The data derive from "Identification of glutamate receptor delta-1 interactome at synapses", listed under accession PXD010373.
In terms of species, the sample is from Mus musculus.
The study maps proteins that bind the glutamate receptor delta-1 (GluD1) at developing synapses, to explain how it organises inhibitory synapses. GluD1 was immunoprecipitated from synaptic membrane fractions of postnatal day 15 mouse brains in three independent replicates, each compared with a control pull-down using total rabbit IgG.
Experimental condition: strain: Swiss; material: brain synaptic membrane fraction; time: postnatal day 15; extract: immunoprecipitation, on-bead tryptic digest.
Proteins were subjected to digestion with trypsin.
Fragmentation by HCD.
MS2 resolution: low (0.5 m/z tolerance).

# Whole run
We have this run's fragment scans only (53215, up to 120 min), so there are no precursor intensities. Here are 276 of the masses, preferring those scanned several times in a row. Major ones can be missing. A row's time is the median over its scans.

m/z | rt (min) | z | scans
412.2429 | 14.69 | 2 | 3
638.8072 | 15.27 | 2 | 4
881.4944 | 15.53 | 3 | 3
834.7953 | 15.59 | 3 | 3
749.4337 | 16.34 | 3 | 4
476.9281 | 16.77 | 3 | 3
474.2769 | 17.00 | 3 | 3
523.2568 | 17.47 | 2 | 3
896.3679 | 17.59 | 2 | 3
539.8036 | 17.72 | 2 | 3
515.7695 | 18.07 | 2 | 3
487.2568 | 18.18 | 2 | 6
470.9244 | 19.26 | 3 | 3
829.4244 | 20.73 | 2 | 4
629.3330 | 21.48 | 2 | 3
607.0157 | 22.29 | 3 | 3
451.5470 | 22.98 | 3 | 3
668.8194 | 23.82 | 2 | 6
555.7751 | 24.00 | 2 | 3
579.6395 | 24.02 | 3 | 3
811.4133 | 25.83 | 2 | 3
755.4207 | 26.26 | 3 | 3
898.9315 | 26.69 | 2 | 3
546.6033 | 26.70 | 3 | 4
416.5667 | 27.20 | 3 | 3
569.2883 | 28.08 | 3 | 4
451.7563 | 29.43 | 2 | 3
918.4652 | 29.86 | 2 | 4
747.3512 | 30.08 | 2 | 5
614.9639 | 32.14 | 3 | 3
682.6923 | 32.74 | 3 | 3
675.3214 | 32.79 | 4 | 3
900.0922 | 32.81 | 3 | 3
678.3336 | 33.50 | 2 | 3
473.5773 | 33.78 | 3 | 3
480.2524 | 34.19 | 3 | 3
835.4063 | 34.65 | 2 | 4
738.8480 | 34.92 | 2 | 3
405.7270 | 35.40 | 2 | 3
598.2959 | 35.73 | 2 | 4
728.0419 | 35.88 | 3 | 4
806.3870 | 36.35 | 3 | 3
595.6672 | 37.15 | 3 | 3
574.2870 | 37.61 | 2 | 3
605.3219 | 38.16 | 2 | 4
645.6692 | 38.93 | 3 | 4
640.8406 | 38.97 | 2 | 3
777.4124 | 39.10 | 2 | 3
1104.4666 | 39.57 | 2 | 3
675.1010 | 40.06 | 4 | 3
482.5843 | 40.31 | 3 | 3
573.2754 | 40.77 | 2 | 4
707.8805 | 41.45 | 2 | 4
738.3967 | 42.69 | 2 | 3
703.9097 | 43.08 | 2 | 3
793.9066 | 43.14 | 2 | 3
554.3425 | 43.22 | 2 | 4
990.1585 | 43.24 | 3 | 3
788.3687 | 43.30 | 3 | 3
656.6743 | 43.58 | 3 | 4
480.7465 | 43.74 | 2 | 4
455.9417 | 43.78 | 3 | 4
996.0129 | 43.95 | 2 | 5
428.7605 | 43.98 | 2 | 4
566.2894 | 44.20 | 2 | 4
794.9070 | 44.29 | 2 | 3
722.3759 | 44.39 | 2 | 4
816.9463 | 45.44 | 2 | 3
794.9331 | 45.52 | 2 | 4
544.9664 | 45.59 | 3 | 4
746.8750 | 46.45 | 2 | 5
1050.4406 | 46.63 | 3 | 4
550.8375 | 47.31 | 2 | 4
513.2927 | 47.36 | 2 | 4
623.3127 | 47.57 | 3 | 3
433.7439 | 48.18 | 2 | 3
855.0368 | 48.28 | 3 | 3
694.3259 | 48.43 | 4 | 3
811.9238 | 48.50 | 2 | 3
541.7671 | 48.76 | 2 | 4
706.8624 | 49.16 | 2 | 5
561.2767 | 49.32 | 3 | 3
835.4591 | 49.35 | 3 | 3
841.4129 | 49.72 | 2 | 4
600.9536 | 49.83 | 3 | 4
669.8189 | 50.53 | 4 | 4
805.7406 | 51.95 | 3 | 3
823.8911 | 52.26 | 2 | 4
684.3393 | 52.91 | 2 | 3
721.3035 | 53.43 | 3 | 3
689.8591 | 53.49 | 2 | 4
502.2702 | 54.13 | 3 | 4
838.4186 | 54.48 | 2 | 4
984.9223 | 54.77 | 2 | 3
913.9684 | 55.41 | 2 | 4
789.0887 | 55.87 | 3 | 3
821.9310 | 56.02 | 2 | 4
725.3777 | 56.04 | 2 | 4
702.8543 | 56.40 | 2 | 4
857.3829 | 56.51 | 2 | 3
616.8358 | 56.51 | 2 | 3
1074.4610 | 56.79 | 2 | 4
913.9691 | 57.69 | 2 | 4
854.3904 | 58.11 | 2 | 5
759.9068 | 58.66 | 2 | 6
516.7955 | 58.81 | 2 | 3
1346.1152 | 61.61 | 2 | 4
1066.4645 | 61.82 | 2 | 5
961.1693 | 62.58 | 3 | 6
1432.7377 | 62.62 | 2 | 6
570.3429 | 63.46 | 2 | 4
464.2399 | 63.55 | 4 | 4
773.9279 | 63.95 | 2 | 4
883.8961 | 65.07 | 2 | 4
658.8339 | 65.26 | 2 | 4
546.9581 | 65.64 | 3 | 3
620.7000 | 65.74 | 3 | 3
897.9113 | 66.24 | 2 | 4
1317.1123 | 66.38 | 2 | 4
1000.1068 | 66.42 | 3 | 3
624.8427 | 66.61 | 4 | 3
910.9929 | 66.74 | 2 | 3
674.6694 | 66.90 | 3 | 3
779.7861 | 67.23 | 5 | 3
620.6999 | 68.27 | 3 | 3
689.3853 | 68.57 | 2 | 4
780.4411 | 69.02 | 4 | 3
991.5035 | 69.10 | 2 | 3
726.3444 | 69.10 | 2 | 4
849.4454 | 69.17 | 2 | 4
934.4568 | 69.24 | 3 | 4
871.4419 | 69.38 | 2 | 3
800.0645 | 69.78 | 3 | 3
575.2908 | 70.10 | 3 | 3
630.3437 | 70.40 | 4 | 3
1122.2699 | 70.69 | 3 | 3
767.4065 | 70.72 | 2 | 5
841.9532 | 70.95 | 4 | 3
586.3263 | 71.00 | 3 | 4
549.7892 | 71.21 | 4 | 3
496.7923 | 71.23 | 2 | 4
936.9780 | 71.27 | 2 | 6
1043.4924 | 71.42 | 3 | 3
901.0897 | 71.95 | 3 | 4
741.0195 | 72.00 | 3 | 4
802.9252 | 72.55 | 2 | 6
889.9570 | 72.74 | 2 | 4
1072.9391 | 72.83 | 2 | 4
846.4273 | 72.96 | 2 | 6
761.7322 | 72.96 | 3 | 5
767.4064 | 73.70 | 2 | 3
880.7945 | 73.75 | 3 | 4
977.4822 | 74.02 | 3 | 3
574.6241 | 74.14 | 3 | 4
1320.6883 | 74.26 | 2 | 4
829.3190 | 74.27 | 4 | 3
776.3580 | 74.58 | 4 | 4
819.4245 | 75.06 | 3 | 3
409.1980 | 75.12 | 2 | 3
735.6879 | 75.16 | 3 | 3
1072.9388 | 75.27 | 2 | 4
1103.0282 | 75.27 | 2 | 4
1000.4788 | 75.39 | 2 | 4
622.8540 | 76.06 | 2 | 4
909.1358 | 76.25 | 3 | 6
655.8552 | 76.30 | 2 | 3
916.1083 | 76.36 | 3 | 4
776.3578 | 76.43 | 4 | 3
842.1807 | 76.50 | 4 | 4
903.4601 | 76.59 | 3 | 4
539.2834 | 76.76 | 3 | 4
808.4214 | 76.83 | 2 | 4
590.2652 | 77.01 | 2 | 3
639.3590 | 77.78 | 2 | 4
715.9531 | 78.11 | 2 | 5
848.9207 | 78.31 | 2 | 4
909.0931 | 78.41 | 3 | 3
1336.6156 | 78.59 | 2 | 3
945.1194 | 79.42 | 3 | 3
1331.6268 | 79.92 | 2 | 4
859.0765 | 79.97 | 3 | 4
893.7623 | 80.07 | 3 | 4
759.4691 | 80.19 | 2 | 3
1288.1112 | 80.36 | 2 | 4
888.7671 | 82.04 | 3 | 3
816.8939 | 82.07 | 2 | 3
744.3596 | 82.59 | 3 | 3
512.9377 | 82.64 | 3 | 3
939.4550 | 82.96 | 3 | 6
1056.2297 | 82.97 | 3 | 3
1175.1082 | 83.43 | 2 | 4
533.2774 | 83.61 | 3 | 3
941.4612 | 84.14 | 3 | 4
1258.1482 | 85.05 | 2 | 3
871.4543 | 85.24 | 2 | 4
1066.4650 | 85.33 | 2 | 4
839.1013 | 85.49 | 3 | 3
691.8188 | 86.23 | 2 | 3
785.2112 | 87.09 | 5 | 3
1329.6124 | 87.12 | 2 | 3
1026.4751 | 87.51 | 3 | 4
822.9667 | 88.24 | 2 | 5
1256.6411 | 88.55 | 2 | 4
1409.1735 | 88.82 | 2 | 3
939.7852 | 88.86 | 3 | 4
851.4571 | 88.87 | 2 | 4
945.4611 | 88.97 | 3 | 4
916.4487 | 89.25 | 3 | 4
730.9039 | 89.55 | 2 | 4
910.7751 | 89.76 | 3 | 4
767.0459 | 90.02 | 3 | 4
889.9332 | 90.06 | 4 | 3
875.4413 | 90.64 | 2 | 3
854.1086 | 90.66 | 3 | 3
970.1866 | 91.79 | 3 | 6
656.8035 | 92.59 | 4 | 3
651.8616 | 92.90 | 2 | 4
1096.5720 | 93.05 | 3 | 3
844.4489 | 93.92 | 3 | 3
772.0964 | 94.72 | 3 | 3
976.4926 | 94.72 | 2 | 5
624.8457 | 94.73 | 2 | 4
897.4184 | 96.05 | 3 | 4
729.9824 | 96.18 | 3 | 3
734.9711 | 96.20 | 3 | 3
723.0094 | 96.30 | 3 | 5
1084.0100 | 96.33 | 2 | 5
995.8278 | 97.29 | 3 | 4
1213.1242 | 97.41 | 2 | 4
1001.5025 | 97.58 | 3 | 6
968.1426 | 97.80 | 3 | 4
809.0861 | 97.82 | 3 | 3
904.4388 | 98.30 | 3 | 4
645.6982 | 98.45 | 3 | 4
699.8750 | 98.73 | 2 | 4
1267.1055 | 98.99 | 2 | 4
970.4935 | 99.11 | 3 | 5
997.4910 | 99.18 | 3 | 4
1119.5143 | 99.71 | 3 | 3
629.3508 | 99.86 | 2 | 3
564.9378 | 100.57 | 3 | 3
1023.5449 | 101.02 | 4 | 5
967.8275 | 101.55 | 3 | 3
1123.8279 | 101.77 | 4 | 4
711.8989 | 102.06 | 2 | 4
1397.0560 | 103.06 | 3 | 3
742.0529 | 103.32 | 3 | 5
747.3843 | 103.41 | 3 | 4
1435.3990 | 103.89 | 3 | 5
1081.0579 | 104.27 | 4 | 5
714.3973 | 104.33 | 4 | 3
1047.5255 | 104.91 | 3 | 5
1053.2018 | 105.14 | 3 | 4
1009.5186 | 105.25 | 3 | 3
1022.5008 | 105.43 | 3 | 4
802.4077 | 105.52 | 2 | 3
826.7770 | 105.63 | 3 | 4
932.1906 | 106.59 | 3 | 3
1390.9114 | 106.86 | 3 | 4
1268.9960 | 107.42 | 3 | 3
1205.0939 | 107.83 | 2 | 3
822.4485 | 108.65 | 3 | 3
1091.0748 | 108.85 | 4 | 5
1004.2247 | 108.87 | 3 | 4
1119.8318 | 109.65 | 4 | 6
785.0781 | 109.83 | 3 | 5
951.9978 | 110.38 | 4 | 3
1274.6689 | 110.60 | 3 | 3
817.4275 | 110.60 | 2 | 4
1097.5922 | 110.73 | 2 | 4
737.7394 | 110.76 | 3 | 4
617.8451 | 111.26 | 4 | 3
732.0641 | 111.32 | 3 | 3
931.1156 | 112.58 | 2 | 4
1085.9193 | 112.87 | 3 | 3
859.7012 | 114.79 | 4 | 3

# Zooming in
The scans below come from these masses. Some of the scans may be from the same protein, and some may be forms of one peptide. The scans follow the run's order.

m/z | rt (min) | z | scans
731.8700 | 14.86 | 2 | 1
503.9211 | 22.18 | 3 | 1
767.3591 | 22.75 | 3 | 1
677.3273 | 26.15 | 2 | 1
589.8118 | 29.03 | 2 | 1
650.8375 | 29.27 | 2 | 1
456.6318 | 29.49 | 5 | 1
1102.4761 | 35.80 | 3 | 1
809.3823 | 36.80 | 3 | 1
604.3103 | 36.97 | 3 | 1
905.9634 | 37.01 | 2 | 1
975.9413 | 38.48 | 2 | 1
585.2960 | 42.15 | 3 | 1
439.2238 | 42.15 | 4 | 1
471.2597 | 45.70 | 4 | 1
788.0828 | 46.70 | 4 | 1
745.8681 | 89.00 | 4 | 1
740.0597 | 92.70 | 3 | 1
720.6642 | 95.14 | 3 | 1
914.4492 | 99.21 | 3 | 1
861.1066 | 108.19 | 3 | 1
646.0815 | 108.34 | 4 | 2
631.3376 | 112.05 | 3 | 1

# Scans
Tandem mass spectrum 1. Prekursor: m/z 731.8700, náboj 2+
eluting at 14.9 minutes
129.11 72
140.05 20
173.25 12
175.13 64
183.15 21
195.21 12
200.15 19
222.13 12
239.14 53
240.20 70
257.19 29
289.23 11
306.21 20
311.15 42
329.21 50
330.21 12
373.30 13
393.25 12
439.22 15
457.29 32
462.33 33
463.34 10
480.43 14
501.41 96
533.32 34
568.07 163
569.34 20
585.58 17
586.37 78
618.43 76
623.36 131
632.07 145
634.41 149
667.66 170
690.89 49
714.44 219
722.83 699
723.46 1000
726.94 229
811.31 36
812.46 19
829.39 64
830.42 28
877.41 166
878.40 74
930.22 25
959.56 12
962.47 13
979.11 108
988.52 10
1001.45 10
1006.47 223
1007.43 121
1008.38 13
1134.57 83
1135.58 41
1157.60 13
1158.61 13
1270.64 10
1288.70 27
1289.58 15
Identified fragments: y1 175.13, y2 306.21, y4 462.33, y5 533.32, y6 634.41, y8 877.41, y9 1006.47, y10 1134.57, y10^2 568.07, y11^2 632.07, y12^2 667.66, b3 329.21, b4 457.29, b5 586.37, b6 714.44, b7 829.39, b9^2 501.41, b11 1157.60, b12 1288.70, b2-H2O 183.15, b3-H2O 311.15, b7-H2O 811.31, b12-H2O 1270.64, prec-H2O^2 722.83, y4 13C 463.34, b7 13C 830.42, y8 13C 878.40, y9 13C 1007.43, y10 13C 1135.58, b12 13C 1289.58
Top hit: EAQKEKDTAGVMR (high, 99%)

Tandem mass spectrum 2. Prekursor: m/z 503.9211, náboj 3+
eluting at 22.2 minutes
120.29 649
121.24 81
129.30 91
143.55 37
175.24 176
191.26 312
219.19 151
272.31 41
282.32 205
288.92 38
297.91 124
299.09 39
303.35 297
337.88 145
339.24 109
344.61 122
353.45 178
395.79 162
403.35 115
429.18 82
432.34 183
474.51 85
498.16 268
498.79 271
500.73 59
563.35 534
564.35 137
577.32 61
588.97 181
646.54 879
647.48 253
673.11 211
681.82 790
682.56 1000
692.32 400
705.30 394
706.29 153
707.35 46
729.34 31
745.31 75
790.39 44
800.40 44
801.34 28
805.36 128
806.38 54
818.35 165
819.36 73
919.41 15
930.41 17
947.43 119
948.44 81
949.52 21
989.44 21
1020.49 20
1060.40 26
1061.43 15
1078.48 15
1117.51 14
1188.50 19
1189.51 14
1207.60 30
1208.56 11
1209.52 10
Identified fragments: y1 175.24, y2 303.35, y3 432.34, y4 563.35, y4^2 282.32, y5 692.32, y6 805.36, y6^2 403.35, y8 1020.49, y9^2 588.97, y10^2 646.54, y11^2 681.82, b2 219.19, b5 577.32, b6 705.30, b6^2 353.45, b7 818.35, b8 947.43, b8^2 474.51, b9 1078.48, b10 1207.60, y11-H2O^2 673.11, b7-H2O 800.40, b9-H2O 1060.40, a2 191.26, b6-H2O^2 or b6-NH3^2 344.61, prec-H2O^3 498.16, imm(F) 120.29, y4 13C 564.35, b6 13C 706.29, b7-H2O 13C 801.34, y6 13C 806.38, b7 13C 819.36, b8 13C 948.44, b9-H2O 13C 1061.43, b10 13C 1208.56
Top hit: FADRSQLEMEKR (high, 99%)

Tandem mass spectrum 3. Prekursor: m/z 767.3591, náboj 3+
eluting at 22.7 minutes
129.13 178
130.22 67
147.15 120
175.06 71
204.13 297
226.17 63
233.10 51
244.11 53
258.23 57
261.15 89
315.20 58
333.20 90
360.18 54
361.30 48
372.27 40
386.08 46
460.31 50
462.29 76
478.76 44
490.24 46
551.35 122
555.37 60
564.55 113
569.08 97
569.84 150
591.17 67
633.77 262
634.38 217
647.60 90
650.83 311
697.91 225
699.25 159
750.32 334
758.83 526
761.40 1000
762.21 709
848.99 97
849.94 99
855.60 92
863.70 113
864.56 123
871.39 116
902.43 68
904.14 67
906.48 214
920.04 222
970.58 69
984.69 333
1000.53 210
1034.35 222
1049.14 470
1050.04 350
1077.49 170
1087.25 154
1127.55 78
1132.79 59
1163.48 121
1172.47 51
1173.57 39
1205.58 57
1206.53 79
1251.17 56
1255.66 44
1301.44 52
Identified fragments: y1 147.15, y2 204.13, y3 333.20, y4 462.29, y5 591.17, y8 906.48, y9 1034.35, y10 1163.48, y11^2 650.83, b9 1000.53, b11^2 633.77, b12^2 697.91, b15^2 855.60, b16^2 920.04, b17^2 984.69, b18^2 1049.14, b19^2 1077.49, y1-H2O 129.13, y3-H2O 315.20, prec-H2O^3 761.40
Top hit: NASRIESLEHEKADEEEEGK (high, 99%)

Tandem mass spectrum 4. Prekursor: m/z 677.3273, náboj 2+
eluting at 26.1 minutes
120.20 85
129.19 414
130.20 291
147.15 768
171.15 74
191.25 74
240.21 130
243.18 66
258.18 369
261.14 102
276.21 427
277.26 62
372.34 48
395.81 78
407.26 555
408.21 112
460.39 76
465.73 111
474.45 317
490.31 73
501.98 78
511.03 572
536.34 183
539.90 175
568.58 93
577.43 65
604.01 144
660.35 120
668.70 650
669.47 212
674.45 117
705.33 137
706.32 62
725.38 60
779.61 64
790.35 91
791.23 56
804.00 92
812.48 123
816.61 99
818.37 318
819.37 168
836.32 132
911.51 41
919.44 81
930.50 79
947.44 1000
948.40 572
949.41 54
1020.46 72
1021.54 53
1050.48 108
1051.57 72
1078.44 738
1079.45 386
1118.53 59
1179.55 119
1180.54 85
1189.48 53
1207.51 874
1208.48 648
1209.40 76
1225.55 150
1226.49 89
Compared with scan 2, the neutral mass is about 156.10 Da lighter. Shared peaks include scan 2's b5, b6, b7, b8, b8^2, b9 and b10. Shifted by that mass, divided by the ion's charge: scan 2's y2 to 147.15 (y1 here), y3 to 276.21 (y2 here), y4 to 407.26 (y3 here), y5 to 536.34 (y4 here), y9^2 to 511.03 (y8^2 here).
Identified fragments: y1 147.15, y2 276.21, y3 407.26, y4 536.34, y8 1020.46, y8^2 511.03, y9^2 568.58, y10^2 604.01, b4 490.31, b5 577.43, b6 705.33, b7 818.37, b8 947.44, b8^2 474.45, b9 1078.44, b9^2 539.90, b10 1207.51, y1-H2O 129.19, y2-H2O 258.18, y9-NH3 1118.53, b8-NH3 930.50, a2 191.25, a8 919.44, a9 1050.48, a10 1179.55, prec-H2O^2 668.70, y3 13C 408.21, b6 13C 706.32, b7 13C 819.37, b8 13C 948.40, y8 13C 1021.54, b9 13C 1079.45, b10 13C 1208.48
Top hit: FADRSQLEMEK (high, 99%)

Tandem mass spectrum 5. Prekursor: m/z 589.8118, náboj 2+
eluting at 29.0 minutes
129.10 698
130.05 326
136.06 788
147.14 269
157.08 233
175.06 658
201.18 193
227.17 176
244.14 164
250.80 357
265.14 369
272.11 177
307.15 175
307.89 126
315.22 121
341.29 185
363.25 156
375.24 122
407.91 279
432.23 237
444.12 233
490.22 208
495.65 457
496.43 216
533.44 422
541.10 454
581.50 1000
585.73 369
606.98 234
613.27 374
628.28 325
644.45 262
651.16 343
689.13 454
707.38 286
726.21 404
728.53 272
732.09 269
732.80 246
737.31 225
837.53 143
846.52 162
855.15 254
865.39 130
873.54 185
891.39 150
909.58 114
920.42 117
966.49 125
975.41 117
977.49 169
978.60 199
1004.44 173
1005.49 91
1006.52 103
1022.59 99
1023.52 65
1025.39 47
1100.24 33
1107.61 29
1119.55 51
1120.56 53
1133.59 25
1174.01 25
Identified fragments: none
Top hit: not identified

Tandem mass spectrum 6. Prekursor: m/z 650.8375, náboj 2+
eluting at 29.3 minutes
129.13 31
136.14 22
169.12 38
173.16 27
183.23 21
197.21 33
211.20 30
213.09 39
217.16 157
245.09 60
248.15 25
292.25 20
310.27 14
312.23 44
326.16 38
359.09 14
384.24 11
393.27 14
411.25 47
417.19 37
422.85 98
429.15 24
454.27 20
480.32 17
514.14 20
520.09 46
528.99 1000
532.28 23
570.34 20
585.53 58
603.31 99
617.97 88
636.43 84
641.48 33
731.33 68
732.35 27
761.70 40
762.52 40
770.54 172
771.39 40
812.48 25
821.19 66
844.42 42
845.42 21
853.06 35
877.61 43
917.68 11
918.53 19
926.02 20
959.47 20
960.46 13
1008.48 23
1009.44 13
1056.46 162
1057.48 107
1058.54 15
Identified fragments: y3 417.19, y4 532.28, y5 603.31, y6 731.33, y7 844.42, y7^2 422.85, y8 959.47, y9 1056.46, y9^2 528.99, b2 245.09, b5 570.34, a2 217.16, a4 429.15, y6 13C 732.35, y7 13C 845.42, y8 13C 960.46, y9 13C 1057.48
Top hit: MLPDLKADNQR (high, 99%)

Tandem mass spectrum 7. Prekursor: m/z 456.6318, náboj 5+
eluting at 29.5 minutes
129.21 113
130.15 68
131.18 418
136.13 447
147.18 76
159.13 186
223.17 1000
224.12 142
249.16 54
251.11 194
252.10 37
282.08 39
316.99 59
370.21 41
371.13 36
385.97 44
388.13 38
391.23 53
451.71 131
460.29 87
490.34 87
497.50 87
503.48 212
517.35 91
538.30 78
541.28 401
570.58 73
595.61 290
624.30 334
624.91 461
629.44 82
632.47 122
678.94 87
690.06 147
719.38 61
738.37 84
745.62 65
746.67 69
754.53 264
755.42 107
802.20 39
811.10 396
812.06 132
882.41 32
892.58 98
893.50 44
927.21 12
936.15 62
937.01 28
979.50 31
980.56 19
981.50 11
Identified fragments: y1 147.18, y6 719.38, y7 882.41, y8 979.50, y8^2 490.34, y11^2 690.06, y11^3 460.29, y12^2 754.53, y12^3 503.48, y13^2 811.10, y13^3 541.28, y14^2 892.58, y14^3 595.61, y15^2 936.15, y15^3 624.30, y16^3 678.94, b2 159.13, y1-H2O 129.21, b4-H2O 391.23, a2 131.18, y5 or y10^2 632.47, imm(Y) 136.13, y8 13C 980.56
Top hit: SASYSYLEDRKPYSSRLEK (high, 99%)

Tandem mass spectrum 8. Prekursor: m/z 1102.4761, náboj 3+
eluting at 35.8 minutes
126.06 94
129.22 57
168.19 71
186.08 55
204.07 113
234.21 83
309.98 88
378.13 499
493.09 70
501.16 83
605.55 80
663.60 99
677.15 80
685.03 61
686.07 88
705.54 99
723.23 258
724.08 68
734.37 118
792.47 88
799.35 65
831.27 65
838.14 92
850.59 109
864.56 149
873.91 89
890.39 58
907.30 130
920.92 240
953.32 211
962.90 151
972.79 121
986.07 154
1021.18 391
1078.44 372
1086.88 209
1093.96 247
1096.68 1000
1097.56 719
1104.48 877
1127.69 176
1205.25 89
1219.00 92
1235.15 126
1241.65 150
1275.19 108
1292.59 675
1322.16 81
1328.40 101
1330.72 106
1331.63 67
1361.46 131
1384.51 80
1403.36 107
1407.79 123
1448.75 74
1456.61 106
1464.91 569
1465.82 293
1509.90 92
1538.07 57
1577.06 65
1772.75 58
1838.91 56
Identified fragments: y2 234.21, y4 378.13, y5 493.09, y7 723.23, y8 838.14, y11^2 605.55, y16 1838.91, y18^2 1021.18, y19^2 1078.44, y24^2 1403.36, b5 501.16, b12^2 677.15, b14^2 799.35, b25^2 1464.91, y9-H2O 907.30, y13-H2O 1448.75, prec-H2O^3 1096.68, y7 13C 724.08
Top hit: RSTGVSFWTQDSDENEQERQSDTEDGSSK (fairly high, 90%)

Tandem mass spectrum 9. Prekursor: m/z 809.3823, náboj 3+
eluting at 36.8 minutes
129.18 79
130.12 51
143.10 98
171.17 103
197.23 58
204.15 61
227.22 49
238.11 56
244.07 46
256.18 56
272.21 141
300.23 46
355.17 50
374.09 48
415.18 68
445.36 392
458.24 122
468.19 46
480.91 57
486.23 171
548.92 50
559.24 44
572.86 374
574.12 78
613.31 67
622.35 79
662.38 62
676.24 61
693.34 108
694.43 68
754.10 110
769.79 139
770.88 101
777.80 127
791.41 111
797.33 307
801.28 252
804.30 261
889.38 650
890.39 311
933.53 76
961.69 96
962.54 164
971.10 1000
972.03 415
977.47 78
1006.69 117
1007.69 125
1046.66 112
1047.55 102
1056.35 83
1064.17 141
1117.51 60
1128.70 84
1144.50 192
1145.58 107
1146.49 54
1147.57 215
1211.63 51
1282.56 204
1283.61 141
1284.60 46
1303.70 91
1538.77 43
Identified fragments: y6 622.35, y7 693.34, y9 889.38, y9^2 445.36, y10^2 480.91, y12 1144.50, y12^2 572.86, y21^2 971.10, y22^2 1006.69, y23^2 1064.17, y24^2 1128.70, b2 171.17, b3 300.23, b4 415.18, b5 486.23, b12^2 548.92, b13 1211.63, b14 1282.56, b17^2 769.79, y1-H2O 129.18, y7-NH3 676.24, y17-H2O^2 777.80, b5-H2O 468.19, a2 143.10, a3 272.21, a5 458.24, y9 13C 890.39, y12 13C 1145.58, b14 13C 1283.61
Top hit: GLEDAPSPSKGGDAPSAPVAADDSSK (high, 99%)

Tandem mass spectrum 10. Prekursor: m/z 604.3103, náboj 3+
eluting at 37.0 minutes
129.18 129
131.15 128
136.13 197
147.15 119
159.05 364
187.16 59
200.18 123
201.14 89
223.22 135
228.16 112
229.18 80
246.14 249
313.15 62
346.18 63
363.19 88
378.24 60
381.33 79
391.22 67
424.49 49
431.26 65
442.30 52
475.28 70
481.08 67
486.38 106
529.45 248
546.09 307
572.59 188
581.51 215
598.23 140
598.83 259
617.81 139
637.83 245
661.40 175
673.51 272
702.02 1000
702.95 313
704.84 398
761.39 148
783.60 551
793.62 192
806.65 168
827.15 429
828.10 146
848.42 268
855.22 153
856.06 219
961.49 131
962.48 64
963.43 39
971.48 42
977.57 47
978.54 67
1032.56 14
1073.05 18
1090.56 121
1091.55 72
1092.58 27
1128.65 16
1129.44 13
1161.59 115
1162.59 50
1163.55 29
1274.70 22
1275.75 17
Identified fragments: y1 147.15, y3 346.18, y4 475.28, y7 761.39, y8 848.42, y9 961.49, y9^2 481.08, y10 1090.56, y10^2 546.09, y11 1161.59, y11^2 581.51, y12 1274.70, y12^2 637.83, y13^2 673.51, y14^2 702.02, y15^2 783.60, y16^2 827.15, y17^2 855.22, b2 159.05, b3 246.14, y1-H2O 129.18, b3-H2O 228.16, b4-H2O 391.22, a2 131.15, imm(Y) 136.13, y9 13C 962.48, y10 13C 1091.55, y11 13C 1162.59, y12 13C 1275.75
Top hit: TGSYGALAEISASKEAQK (high, 99%)

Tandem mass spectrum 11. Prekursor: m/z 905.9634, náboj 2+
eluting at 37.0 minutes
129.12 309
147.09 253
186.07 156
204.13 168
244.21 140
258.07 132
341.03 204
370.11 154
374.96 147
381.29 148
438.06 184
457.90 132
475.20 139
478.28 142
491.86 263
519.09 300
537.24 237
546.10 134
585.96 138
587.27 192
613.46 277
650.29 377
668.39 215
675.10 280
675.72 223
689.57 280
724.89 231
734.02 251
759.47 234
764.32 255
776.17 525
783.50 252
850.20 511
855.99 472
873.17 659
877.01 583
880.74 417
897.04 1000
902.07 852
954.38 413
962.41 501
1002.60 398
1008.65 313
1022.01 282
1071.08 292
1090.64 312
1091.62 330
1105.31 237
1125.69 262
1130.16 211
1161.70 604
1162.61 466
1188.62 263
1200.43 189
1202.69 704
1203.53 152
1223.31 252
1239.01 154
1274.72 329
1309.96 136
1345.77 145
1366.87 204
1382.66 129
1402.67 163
Same neutral mass as scan 10, in a different charge state and at about the same time. The peaks in common include scan 10's y1, y4, y10, y10^2, y11, y12 and y15^2.
Identified fragments: y1 147.09, y4 475.20, y10 1090.64, y10^2 546.10, y11 1161.70, y12 1274.72, y13 1345.77, y14 1402.67, y15^2 783.50, b6 537.24, b7 650.29, b9 850.20, y1-H2O 129.12, y2-NH3 258.07, a4 381.29, prec-H2O^2 897.04, y11 13C 1162.61
Top hit: TGSYGALAEISASKEAQK (high, 99%)

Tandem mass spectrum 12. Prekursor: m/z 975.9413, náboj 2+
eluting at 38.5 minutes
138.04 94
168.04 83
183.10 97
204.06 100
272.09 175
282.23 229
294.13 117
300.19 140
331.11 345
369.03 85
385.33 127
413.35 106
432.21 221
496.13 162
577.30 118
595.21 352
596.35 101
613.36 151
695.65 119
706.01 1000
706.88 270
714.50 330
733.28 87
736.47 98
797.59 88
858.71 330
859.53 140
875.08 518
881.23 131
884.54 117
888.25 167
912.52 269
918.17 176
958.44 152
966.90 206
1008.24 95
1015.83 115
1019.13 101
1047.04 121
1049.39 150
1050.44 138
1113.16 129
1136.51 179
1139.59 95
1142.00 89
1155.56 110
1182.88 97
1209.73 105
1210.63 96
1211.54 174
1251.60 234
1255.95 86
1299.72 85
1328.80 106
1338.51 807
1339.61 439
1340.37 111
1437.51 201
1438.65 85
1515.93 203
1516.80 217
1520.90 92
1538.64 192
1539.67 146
Identified fragments: y3 331.11, y4 432.21, y10 1049.39, y11 1136.51, y12 1251.60, y13 1338.51, y14 1437.51, y15 1538.64, y17^2 875.08, b3 300.19, b6 613.36, b5-H2O 496.13, b6-H2O 595.21, a3 272.09, prec-H2O^2 966.90, b6-H2O 13C 596.35, y13 13C 1339.61, y14 13C 1438.65, y15 13C 1539.67
Top hit: DSPITVSDSSESNEATPSK (high, 99%)

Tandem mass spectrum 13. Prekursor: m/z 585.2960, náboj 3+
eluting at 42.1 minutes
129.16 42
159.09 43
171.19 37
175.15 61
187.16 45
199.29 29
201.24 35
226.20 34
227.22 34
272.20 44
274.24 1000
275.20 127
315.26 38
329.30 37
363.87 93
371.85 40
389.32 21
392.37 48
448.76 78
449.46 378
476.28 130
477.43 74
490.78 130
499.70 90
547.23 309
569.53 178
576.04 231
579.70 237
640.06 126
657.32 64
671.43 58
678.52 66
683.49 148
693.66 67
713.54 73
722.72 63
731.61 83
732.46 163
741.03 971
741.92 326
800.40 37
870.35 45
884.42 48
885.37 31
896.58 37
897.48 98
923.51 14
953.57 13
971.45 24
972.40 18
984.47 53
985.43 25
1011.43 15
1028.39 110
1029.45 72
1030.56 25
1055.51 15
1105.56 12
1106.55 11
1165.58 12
Identified fragments: y1 175.15, y2 274.24, y3 389.32, y4 476.28, y6^2 363.87, y7^2 392.37, y8 870.35, y9 984.47, y14^3 547.23, b2 187.16, b5 657.32, b7 884.42, b8 971.45, b9 1028.39, b10 1165.58, b11^2 640.06, b12^2 683.49, b13^2 741.03, a3 315.26, prec-H2O^3 579.70, b7 13C 885.37, b8 13C 972.40, y9 13C 985.43, b9 13C 1029.45
Top hit: DARQWLNSGHISDVR (high, 99%)

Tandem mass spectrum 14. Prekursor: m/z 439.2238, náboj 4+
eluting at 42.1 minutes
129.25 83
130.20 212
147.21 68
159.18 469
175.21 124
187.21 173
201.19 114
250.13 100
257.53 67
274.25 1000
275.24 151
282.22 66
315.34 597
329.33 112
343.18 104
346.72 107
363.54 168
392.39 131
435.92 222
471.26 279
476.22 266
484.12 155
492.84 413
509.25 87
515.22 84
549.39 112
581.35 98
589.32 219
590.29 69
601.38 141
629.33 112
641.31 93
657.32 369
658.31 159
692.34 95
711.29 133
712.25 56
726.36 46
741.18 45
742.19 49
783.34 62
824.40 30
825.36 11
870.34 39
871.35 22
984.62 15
The same neutral mass as scan 13, at another charge and at about the same time. The peaks in common include scan 13's b5, b13^2, y1, y2, y4, y7^2, y8 and y9.
Identified fragments: y1 175.21, y2 274.25, y4 476.22, y5 589.32, y6 726.36, y7 783.34, y7^2 392.39, y8 870.34, y8^2 435.92, y9 984.62, y9^2 492.84, y10^2 549.39, b2 187.21, b3 343.18, b4 471.26, b5 657.32, b5^2 329.33, b9^2 515.22, b13^2 741.18, a3 315.34, a5 629.33, imm(W) 159.18, y5 13C 590.29, b5 13C 658.31, y8 13C 871.35
Top hit: DARQWLNSGHISDVR (high, 99%)

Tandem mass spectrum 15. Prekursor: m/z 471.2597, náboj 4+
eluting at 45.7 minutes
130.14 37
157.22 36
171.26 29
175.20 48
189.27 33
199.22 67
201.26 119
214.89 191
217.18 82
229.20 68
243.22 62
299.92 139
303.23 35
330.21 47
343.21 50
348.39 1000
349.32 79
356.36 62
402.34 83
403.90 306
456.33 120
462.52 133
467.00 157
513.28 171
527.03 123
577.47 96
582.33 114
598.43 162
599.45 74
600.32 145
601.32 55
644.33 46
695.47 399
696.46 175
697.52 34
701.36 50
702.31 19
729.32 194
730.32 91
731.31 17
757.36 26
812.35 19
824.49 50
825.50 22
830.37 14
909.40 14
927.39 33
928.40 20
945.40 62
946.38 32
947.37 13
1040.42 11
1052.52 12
Identified fragments: y1 175.20, y2 303.23, y3 402.34, y5 598.43, y5^2 299.92, y6 695.47, y6^2 348.39, y7 824.49, y9 1052.52, y9^2 527.03, y10^2 577.47, b2 343.21, b3 456.33, b4 513.28, b5 600.32, b6 729.32, b8 945.40, b5-H2O 582.33, b8-H2O 927.39, a6 701.36, prec-H2O^4 467.00, y5 13C 599.45, b5 13C 601.32, y6 13C 696.46, b6 13C 730.32, y7 13C 825.50, b8 13C 946.38
Top hit: RWIGSETDLEPPVVKR (high, 99%)

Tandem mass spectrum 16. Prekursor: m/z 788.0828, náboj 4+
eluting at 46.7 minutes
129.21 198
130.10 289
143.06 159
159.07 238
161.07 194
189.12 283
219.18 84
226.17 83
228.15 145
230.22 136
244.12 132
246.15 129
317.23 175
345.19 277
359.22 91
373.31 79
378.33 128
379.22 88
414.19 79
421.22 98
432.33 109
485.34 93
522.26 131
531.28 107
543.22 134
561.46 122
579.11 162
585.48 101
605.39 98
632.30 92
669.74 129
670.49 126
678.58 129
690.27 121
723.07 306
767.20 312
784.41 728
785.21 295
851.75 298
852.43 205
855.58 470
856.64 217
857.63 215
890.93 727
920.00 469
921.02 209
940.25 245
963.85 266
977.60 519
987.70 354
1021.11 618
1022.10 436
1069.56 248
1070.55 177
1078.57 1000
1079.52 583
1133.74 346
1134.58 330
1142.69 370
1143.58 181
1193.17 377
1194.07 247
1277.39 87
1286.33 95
Compared with scan 8, this peptide measures about 156.10 Da lighter. Shared peaks include that scan's y4, y7, y18^2 and y19^2. Shifted by that mass: scan 8's b5 to 345.19 (b4 here).
Identified fragments: y4 378.33, y7 723.07, y15^2 855.58, y16^2 920.00, y17^2 977.60, y18^2 1021.11, y19^2 1078.57, y20^2 1142.69, y21^2 1193.17, y22^2 1286.33, b2 189.12, b3 246.15, b4 345.19, b5 432.33, b6 579.11, y1-H2O 129.21, y1-NH3 130.10, y19-H2O^2 1069.56, b3-H2O 228.15, b5-H2O 414.19, a4 317.23, a2 or y3^2 161.07, y11^2 or y6-NH3 605.39, imm(W) 159.07
Top hit: STGVSFWTQDSDENEQERQSDTEDGSSK (high, 99%)

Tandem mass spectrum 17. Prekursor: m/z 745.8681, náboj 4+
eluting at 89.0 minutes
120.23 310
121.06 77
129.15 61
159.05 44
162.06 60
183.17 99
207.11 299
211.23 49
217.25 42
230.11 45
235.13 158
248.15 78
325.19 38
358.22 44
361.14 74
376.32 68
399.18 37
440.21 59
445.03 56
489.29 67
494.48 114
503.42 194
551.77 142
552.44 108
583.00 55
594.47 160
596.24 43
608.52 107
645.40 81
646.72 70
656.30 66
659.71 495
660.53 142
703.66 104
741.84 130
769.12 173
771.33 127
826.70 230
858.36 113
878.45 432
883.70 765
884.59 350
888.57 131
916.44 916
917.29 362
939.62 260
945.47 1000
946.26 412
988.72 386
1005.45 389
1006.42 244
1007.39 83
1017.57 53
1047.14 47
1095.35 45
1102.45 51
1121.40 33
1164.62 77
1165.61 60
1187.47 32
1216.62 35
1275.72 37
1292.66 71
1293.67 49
Identified fragments: y2 248.15, y3 376.32, y4 489.29, y6 645.40, y8 888.57, y8^2 445.03, y9 1017.57, y10 1164.62, y10^2 583.00, y11 1292.66, y12^2 703.66, y13^2 769.12, y14^2 826.70, y15^2 883.70, y17^2 988.72, y17^3 659.71, y23^3 916.44, b2 235.13, b8 1005.45, b8^2 503.42, b9 1102.45, b9^2 551.77, b10^2 608.52, b17^2 1047.14, y1-H2O 129.15, y2-H2O 230.11, y3-H2O 358.22, y11-NH3 1275.72, b8-H2O^2 494.48, a2 207.11, y24^3 or b24^3 945.47, imm(F) 120.23, imm(W) 159.05, b8 13C 1006.42, y10 13C 1165.61, y11 13C 1293.67
Top hit: FSDTRPWDPLNDMIQFEKDGVIQTK (high, 99%)

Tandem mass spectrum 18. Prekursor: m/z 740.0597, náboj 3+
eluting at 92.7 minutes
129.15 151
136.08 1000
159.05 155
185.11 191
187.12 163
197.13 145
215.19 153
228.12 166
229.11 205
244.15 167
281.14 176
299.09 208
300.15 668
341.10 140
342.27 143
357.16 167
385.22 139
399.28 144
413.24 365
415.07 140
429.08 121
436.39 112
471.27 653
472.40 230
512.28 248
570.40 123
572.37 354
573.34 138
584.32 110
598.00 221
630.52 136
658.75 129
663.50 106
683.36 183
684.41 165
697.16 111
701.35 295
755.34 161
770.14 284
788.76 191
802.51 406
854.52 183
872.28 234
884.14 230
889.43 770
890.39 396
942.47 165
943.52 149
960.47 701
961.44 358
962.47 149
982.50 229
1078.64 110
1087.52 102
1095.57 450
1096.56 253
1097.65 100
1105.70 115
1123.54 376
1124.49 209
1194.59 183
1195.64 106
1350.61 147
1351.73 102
Identified fragments: y4 471.27, y5 572.37, y6 701.35, y7 802.51, y8 889.43, y9 960.47, y10 1123.54, y12 1350.61, b2 187.12, b3 300.15, b4 413.24, b5 512.28, b7 755.34, b9 982.50, b10 1095.57, y1-H2O 129.15, y3-NH3 357.16, y6-H2O 683.36, y9-H2O 942.47, a2 159.05, a4 385.22, imm(Y) 136.08, y4 13C 472.40, y5 13C 573.34, y8 13C 890.39, y9 13C 961.44, b10 13C 1096.56, y10 13C 1124.49, y12 13C 1351.73
Top hit: ADLLVNEINLYASTETPNLK (high, 99%)

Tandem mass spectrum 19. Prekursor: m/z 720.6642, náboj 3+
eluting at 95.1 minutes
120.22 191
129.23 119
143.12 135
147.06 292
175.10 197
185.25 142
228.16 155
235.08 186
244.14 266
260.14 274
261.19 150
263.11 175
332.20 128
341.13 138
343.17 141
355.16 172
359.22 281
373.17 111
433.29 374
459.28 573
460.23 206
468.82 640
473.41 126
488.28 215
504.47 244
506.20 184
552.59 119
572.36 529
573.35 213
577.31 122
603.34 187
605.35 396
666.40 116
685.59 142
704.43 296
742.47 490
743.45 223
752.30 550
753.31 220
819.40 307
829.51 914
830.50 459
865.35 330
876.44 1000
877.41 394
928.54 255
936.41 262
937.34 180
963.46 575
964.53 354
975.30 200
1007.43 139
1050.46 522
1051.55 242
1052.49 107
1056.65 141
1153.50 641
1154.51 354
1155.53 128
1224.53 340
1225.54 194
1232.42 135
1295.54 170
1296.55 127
Identified fragments: y1 147.06, y2 260.14, y3 359.22, y4 488.28, y5 603.34, y6 704.43, y7 819.40, y8 876.44, y9 963.46, y10 1050.46, y11 1153.50, y11^2 577.31, y12 1224.53, y13 1295.54, b2 263.11, b5 506.20, b6 605.35, b7 752.30, b8 865.35, b9 936.41, b9^2 468.82, b10^2 504.47, a2 235.08, b10 or b20^2 1007.43, b7 13C 753.31, y8 13C 877.41, b9 13C 937.34, y9 13C 964.53, y10 13C 1051.55, y11 13C 1154.51, y12 13C 1225.54, y13 13C 1296.55
Top hit: FDDGAVFLAACSSGDTDEVLK (high, 99%)

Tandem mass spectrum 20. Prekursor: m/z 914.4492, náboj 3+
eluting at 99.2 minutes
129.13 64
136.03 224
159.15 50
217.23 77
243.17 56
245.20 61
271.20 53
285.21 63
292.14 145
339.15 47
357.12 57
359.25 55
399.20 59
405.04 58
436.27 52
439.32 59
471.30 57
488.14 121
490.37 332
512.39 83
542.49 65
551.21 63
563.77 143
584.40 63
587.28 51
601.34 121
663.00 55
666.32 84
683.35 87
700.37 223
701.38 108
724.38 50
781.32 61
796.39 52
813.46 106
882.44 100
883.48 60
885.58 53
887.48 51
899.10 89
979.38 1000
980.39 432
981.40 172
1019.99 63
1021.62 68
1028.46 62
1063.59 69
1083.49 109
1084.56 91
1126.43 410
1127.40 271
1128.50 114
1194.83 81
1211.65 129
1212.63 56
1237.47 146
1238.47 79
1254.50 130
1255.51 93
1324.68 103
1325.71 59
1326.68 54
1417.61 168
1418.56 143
Identified fragments: y4 436.27, y5 551.21, y6 666.32, y7 781.32, y8 882.44, y9 979.38, y9^2 490.37, y10 1126.43, y10^2 563.77, y11 1254.50, y12 1417.61, y18^2 1021.62, b2 245.20, b3 359.25, b4 488.14, b5 601.34, b6 700.37, b7 813.46, b10 1083.49, b11 1211.65, b12 1324.68, b12^2 663.00, y1-H2O 129.13, y11-NH3 1237.47, y16-H2O^2 899.10, b6-NH3 683.35, b7-NH3 796.39, imm(Y) 136.03, b6 13C 701.38, y8 13C 883.48, y9 13C 980.39, b10 13C 1084.56, y10 13C 1127.40, b11 13C 1212.63, y11-NH3 13C 1238.47, y11 13C 1255.51, b12 13C 1325.71, y12 13C 1418.56
Top hit: LMNELVINGVQIYQFPTDDDTTSK (high, 99%)

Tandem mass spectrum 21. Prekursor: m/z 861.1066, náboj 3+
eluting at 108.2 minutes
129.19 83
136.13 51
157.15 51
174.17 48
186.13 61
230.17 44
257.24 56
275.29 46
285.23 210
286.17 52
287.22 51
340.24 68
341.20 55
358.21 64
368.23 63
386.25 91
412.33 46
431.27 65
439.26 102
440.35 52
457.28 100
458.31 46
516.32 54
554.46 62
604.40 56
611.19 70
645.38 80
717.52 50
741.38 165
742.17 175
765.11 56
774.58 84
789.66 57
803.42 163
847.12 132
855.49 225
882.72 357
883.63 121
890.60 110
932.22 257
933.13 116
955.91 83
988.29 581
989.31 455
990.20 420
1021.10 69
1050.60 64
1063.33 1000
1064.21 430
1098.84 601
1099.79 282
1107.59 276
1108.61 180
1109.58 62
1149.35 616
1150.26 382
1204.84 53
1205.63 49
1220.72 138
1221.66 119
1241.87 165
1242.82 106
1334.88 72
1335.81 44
Identified fragments: y2 275.29, y4 516.32, y5 645.38, y6 774.58, y8 1050.60, y9 1107.59, y9^2 554.46, y10 1220.72, y13^2 789.66, y14^2 847.12, y15^2 882.72, y16^2 932.22, y18^2 1063.33, y19^2 1098.84, y20^2 1149.35, y22^2 1241.87, b2 157.15, b3 285.23, b4 386.25, b5 457.28, b6 604.40, b4-H2O 368.23, b5-H2O 439.26, a4 358.21, a2 or y1-H2O 129.19, prec-H2O^3 855.49, imm(Y) 136.13, y9 13C 1108.61, y10 13C 1221.66
Top hit: VGQTAFDVADEDILGYLEELQKK (high, 99%)

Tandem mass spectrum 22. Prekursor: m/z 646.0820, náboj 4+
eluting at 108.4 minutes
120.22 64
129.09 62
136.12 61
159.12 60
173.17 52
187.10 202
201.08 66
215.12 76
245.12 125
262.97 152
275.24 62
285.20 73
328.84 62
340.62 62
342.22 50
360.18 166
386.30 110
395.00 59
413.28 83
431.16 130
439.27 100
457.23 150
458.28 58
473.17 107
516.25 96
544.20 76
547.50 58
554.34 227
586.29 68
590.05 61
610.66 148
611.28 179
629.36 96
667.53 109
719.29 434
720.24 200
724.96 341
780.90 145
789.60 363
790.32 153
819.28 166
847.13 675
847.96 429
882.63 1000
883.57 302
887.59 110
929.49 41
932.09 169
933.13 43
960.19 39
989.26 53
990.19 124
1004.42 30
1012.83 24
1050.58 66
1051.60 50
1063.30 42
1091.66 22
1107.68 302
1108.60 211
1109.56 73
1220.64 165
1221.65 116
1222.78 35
The same neutral mass as scan 21, in a different charge state and at about the same time. Shared peaks include scan 21's y9, y9^2, y10, y13^2, y14^2, y15^2, y16^2 and y18^2.
Identified fragments: y2 275.24, y4 516.25, y7 887.59, y8 1050.58, y9 1107.68, y9^2 554.34, y10 1220.64, y11^2 667.53, y12^2 724.96, y13^2 789.60, y14^2 847.13, y15^2 882.63, y16^2 932.09, y18^2 1063.30, b3 285.20, b5 457.23, b7 719.29, b7^2 360.18, b10 1004.42, b6-H2O 586.29, a8 790.32, b4 or y3-NH3 386.30, y13-NH3^2 or y13-H2O^2 780.90, imm(F) 120.22, imm(Y) 136.12, b5 13C 458.28, b7 13C 720.24, y8 13C 1051.60, y9 13C 1108.60, y10 13C 1221.65
Top hit: VGQTAFDVADEDILGYLEELQKK (high, 99%)

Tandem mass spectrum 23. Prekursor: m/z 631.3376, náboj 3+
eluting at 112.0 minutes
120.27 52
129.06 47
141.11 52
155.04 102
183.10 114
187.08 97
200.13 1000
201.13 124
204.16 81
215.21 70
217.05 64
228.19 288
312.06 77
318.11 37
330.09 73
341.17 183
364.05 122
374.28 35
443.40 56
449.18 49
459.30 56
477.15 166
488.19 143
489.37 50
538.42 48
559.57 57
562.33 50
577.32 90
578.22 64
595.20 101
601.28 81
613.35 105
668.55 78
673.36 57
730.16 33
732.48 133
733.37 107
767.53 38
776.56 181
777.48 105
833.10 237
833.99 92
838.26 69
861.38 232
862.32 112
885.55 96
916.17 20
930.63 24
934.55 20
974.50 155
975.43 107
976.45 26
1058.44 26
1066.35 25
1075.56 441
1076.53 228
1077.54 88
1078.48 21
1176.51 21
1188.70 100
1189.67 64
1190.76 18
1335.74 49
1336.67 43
Identified fragments: y2 204.16, y4 488.19, y5 601.28, y6 732.48, y7 861.38, y8 974.50, y9 1075.56, y9^2 538.42, y10 1188.70, y10^2 595.20, y11 1335.74, y11^2 668.55, y14^2 833.10, b2 228.19, y1-H2O 129.06, y2-NH3 187.08, a2 200.13, y3 or b3 341.17, y13^2 or b13^2 776.56, y4 13C 489.37, y7 13C 862.32, y8 13C 975.43, y9 13C 1076.53, y10 13C 1189.67, y11 13C 1336.67
Top hit: NILSEFITIEMLFHGK (high, 99%)

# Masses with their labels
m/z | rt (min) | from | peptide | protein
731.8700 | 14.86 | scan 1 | EAQKEKDTAGVMR | Ppp1r12a
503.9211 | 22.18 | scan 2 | FADRSQLEMEKR | Ppp1r12a
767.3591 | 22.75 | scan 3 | NASRIESLEHEKADEEEEGK | Ppp1r12a
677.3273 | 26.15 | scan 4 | FADRSQLEMEK | Ppp1r12a
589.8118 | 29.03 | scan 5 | unknown | -
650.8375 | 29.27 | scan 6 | MLPDLKADNQR | Ppp1r12a
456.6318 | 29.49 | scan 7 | SASYSYLEDRKPYSSRLEK | Ppp1r12a
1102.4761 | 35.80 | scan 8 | RSTGVSFWTQDSDENEQERQSDTEDGSSK | Ppp1r12a
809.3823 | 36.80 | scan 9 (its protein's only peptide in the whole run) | GLEDAPSPSKGGDAPSAPVAADDSSK | Tspyl4 (rests on one peptide)
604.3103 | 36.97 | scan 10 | TGSYGALAEISASKEAQK | Ppp1r12a
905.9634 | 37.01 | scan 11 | TGSYGALAEISASKEAQK | Ppp1r12a
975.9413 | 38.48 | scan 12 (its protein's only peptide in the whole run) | DSPITVSDSSESNEATPSK | Nwd2 (rests on one peptide)
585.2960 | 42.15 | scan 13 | DARQWLNSGHISDVR | Ppp1r12a
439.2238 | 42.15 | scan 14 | DARQWLNSGHISDVR | Ppp1r12a
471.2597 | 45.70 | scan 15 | RWIGSETDLEPPVVKR | Ppp1r12a
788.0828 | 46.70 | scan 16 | STGVSFWTQDSDENEQERQSDTEDGSSK | Ppp1r12a
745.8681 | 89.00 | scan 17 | FSDTRPWDPLNDMIQFEKDGVIQTK | Osbpl8
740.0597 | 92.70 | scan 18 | ADLLVNEINLYASTETPNLK | Cibar1
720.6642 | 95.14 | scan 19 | FDDGAVFLAACSSGDTDEVLK | Ppp1r12a
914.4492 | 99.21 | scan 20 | LMNELVINGVQIYQFPTDDDTTSK | Septin10
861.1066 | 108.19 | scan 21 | VGQTAFDVADEDILGYLEELQKK | Ppp1r12a
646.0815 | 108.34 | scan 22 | VGQTAFDVADEDILGYLEELQKK | Ppp1r12a
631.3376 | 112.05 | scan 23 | NILSEFITIEMLFHGK | Cibar1

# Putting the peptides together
- Scans 1, 2, 3, 4, 6, 7, 8, 10, 11, 13, 14, 15, 16, 19, 21 and 22: 13 peptides of Protein phosphatase 1 regulatory subunit 12A (Ppp1r12a, Q9DBR7). These scans cover residues 16-31, 38-58, 180-194, 264-286, 330-349, 443-469, 850-878, 907-925, 973-984 and 1002-1012 of its 1029 residues.
- Scans 18 and 23: 2 peptides of CBY1-interacting BAR domain-containing protein 1 (Cibar1, Q8BP22). These scans cover residues 48-67 and 182-197 of its 286 residues.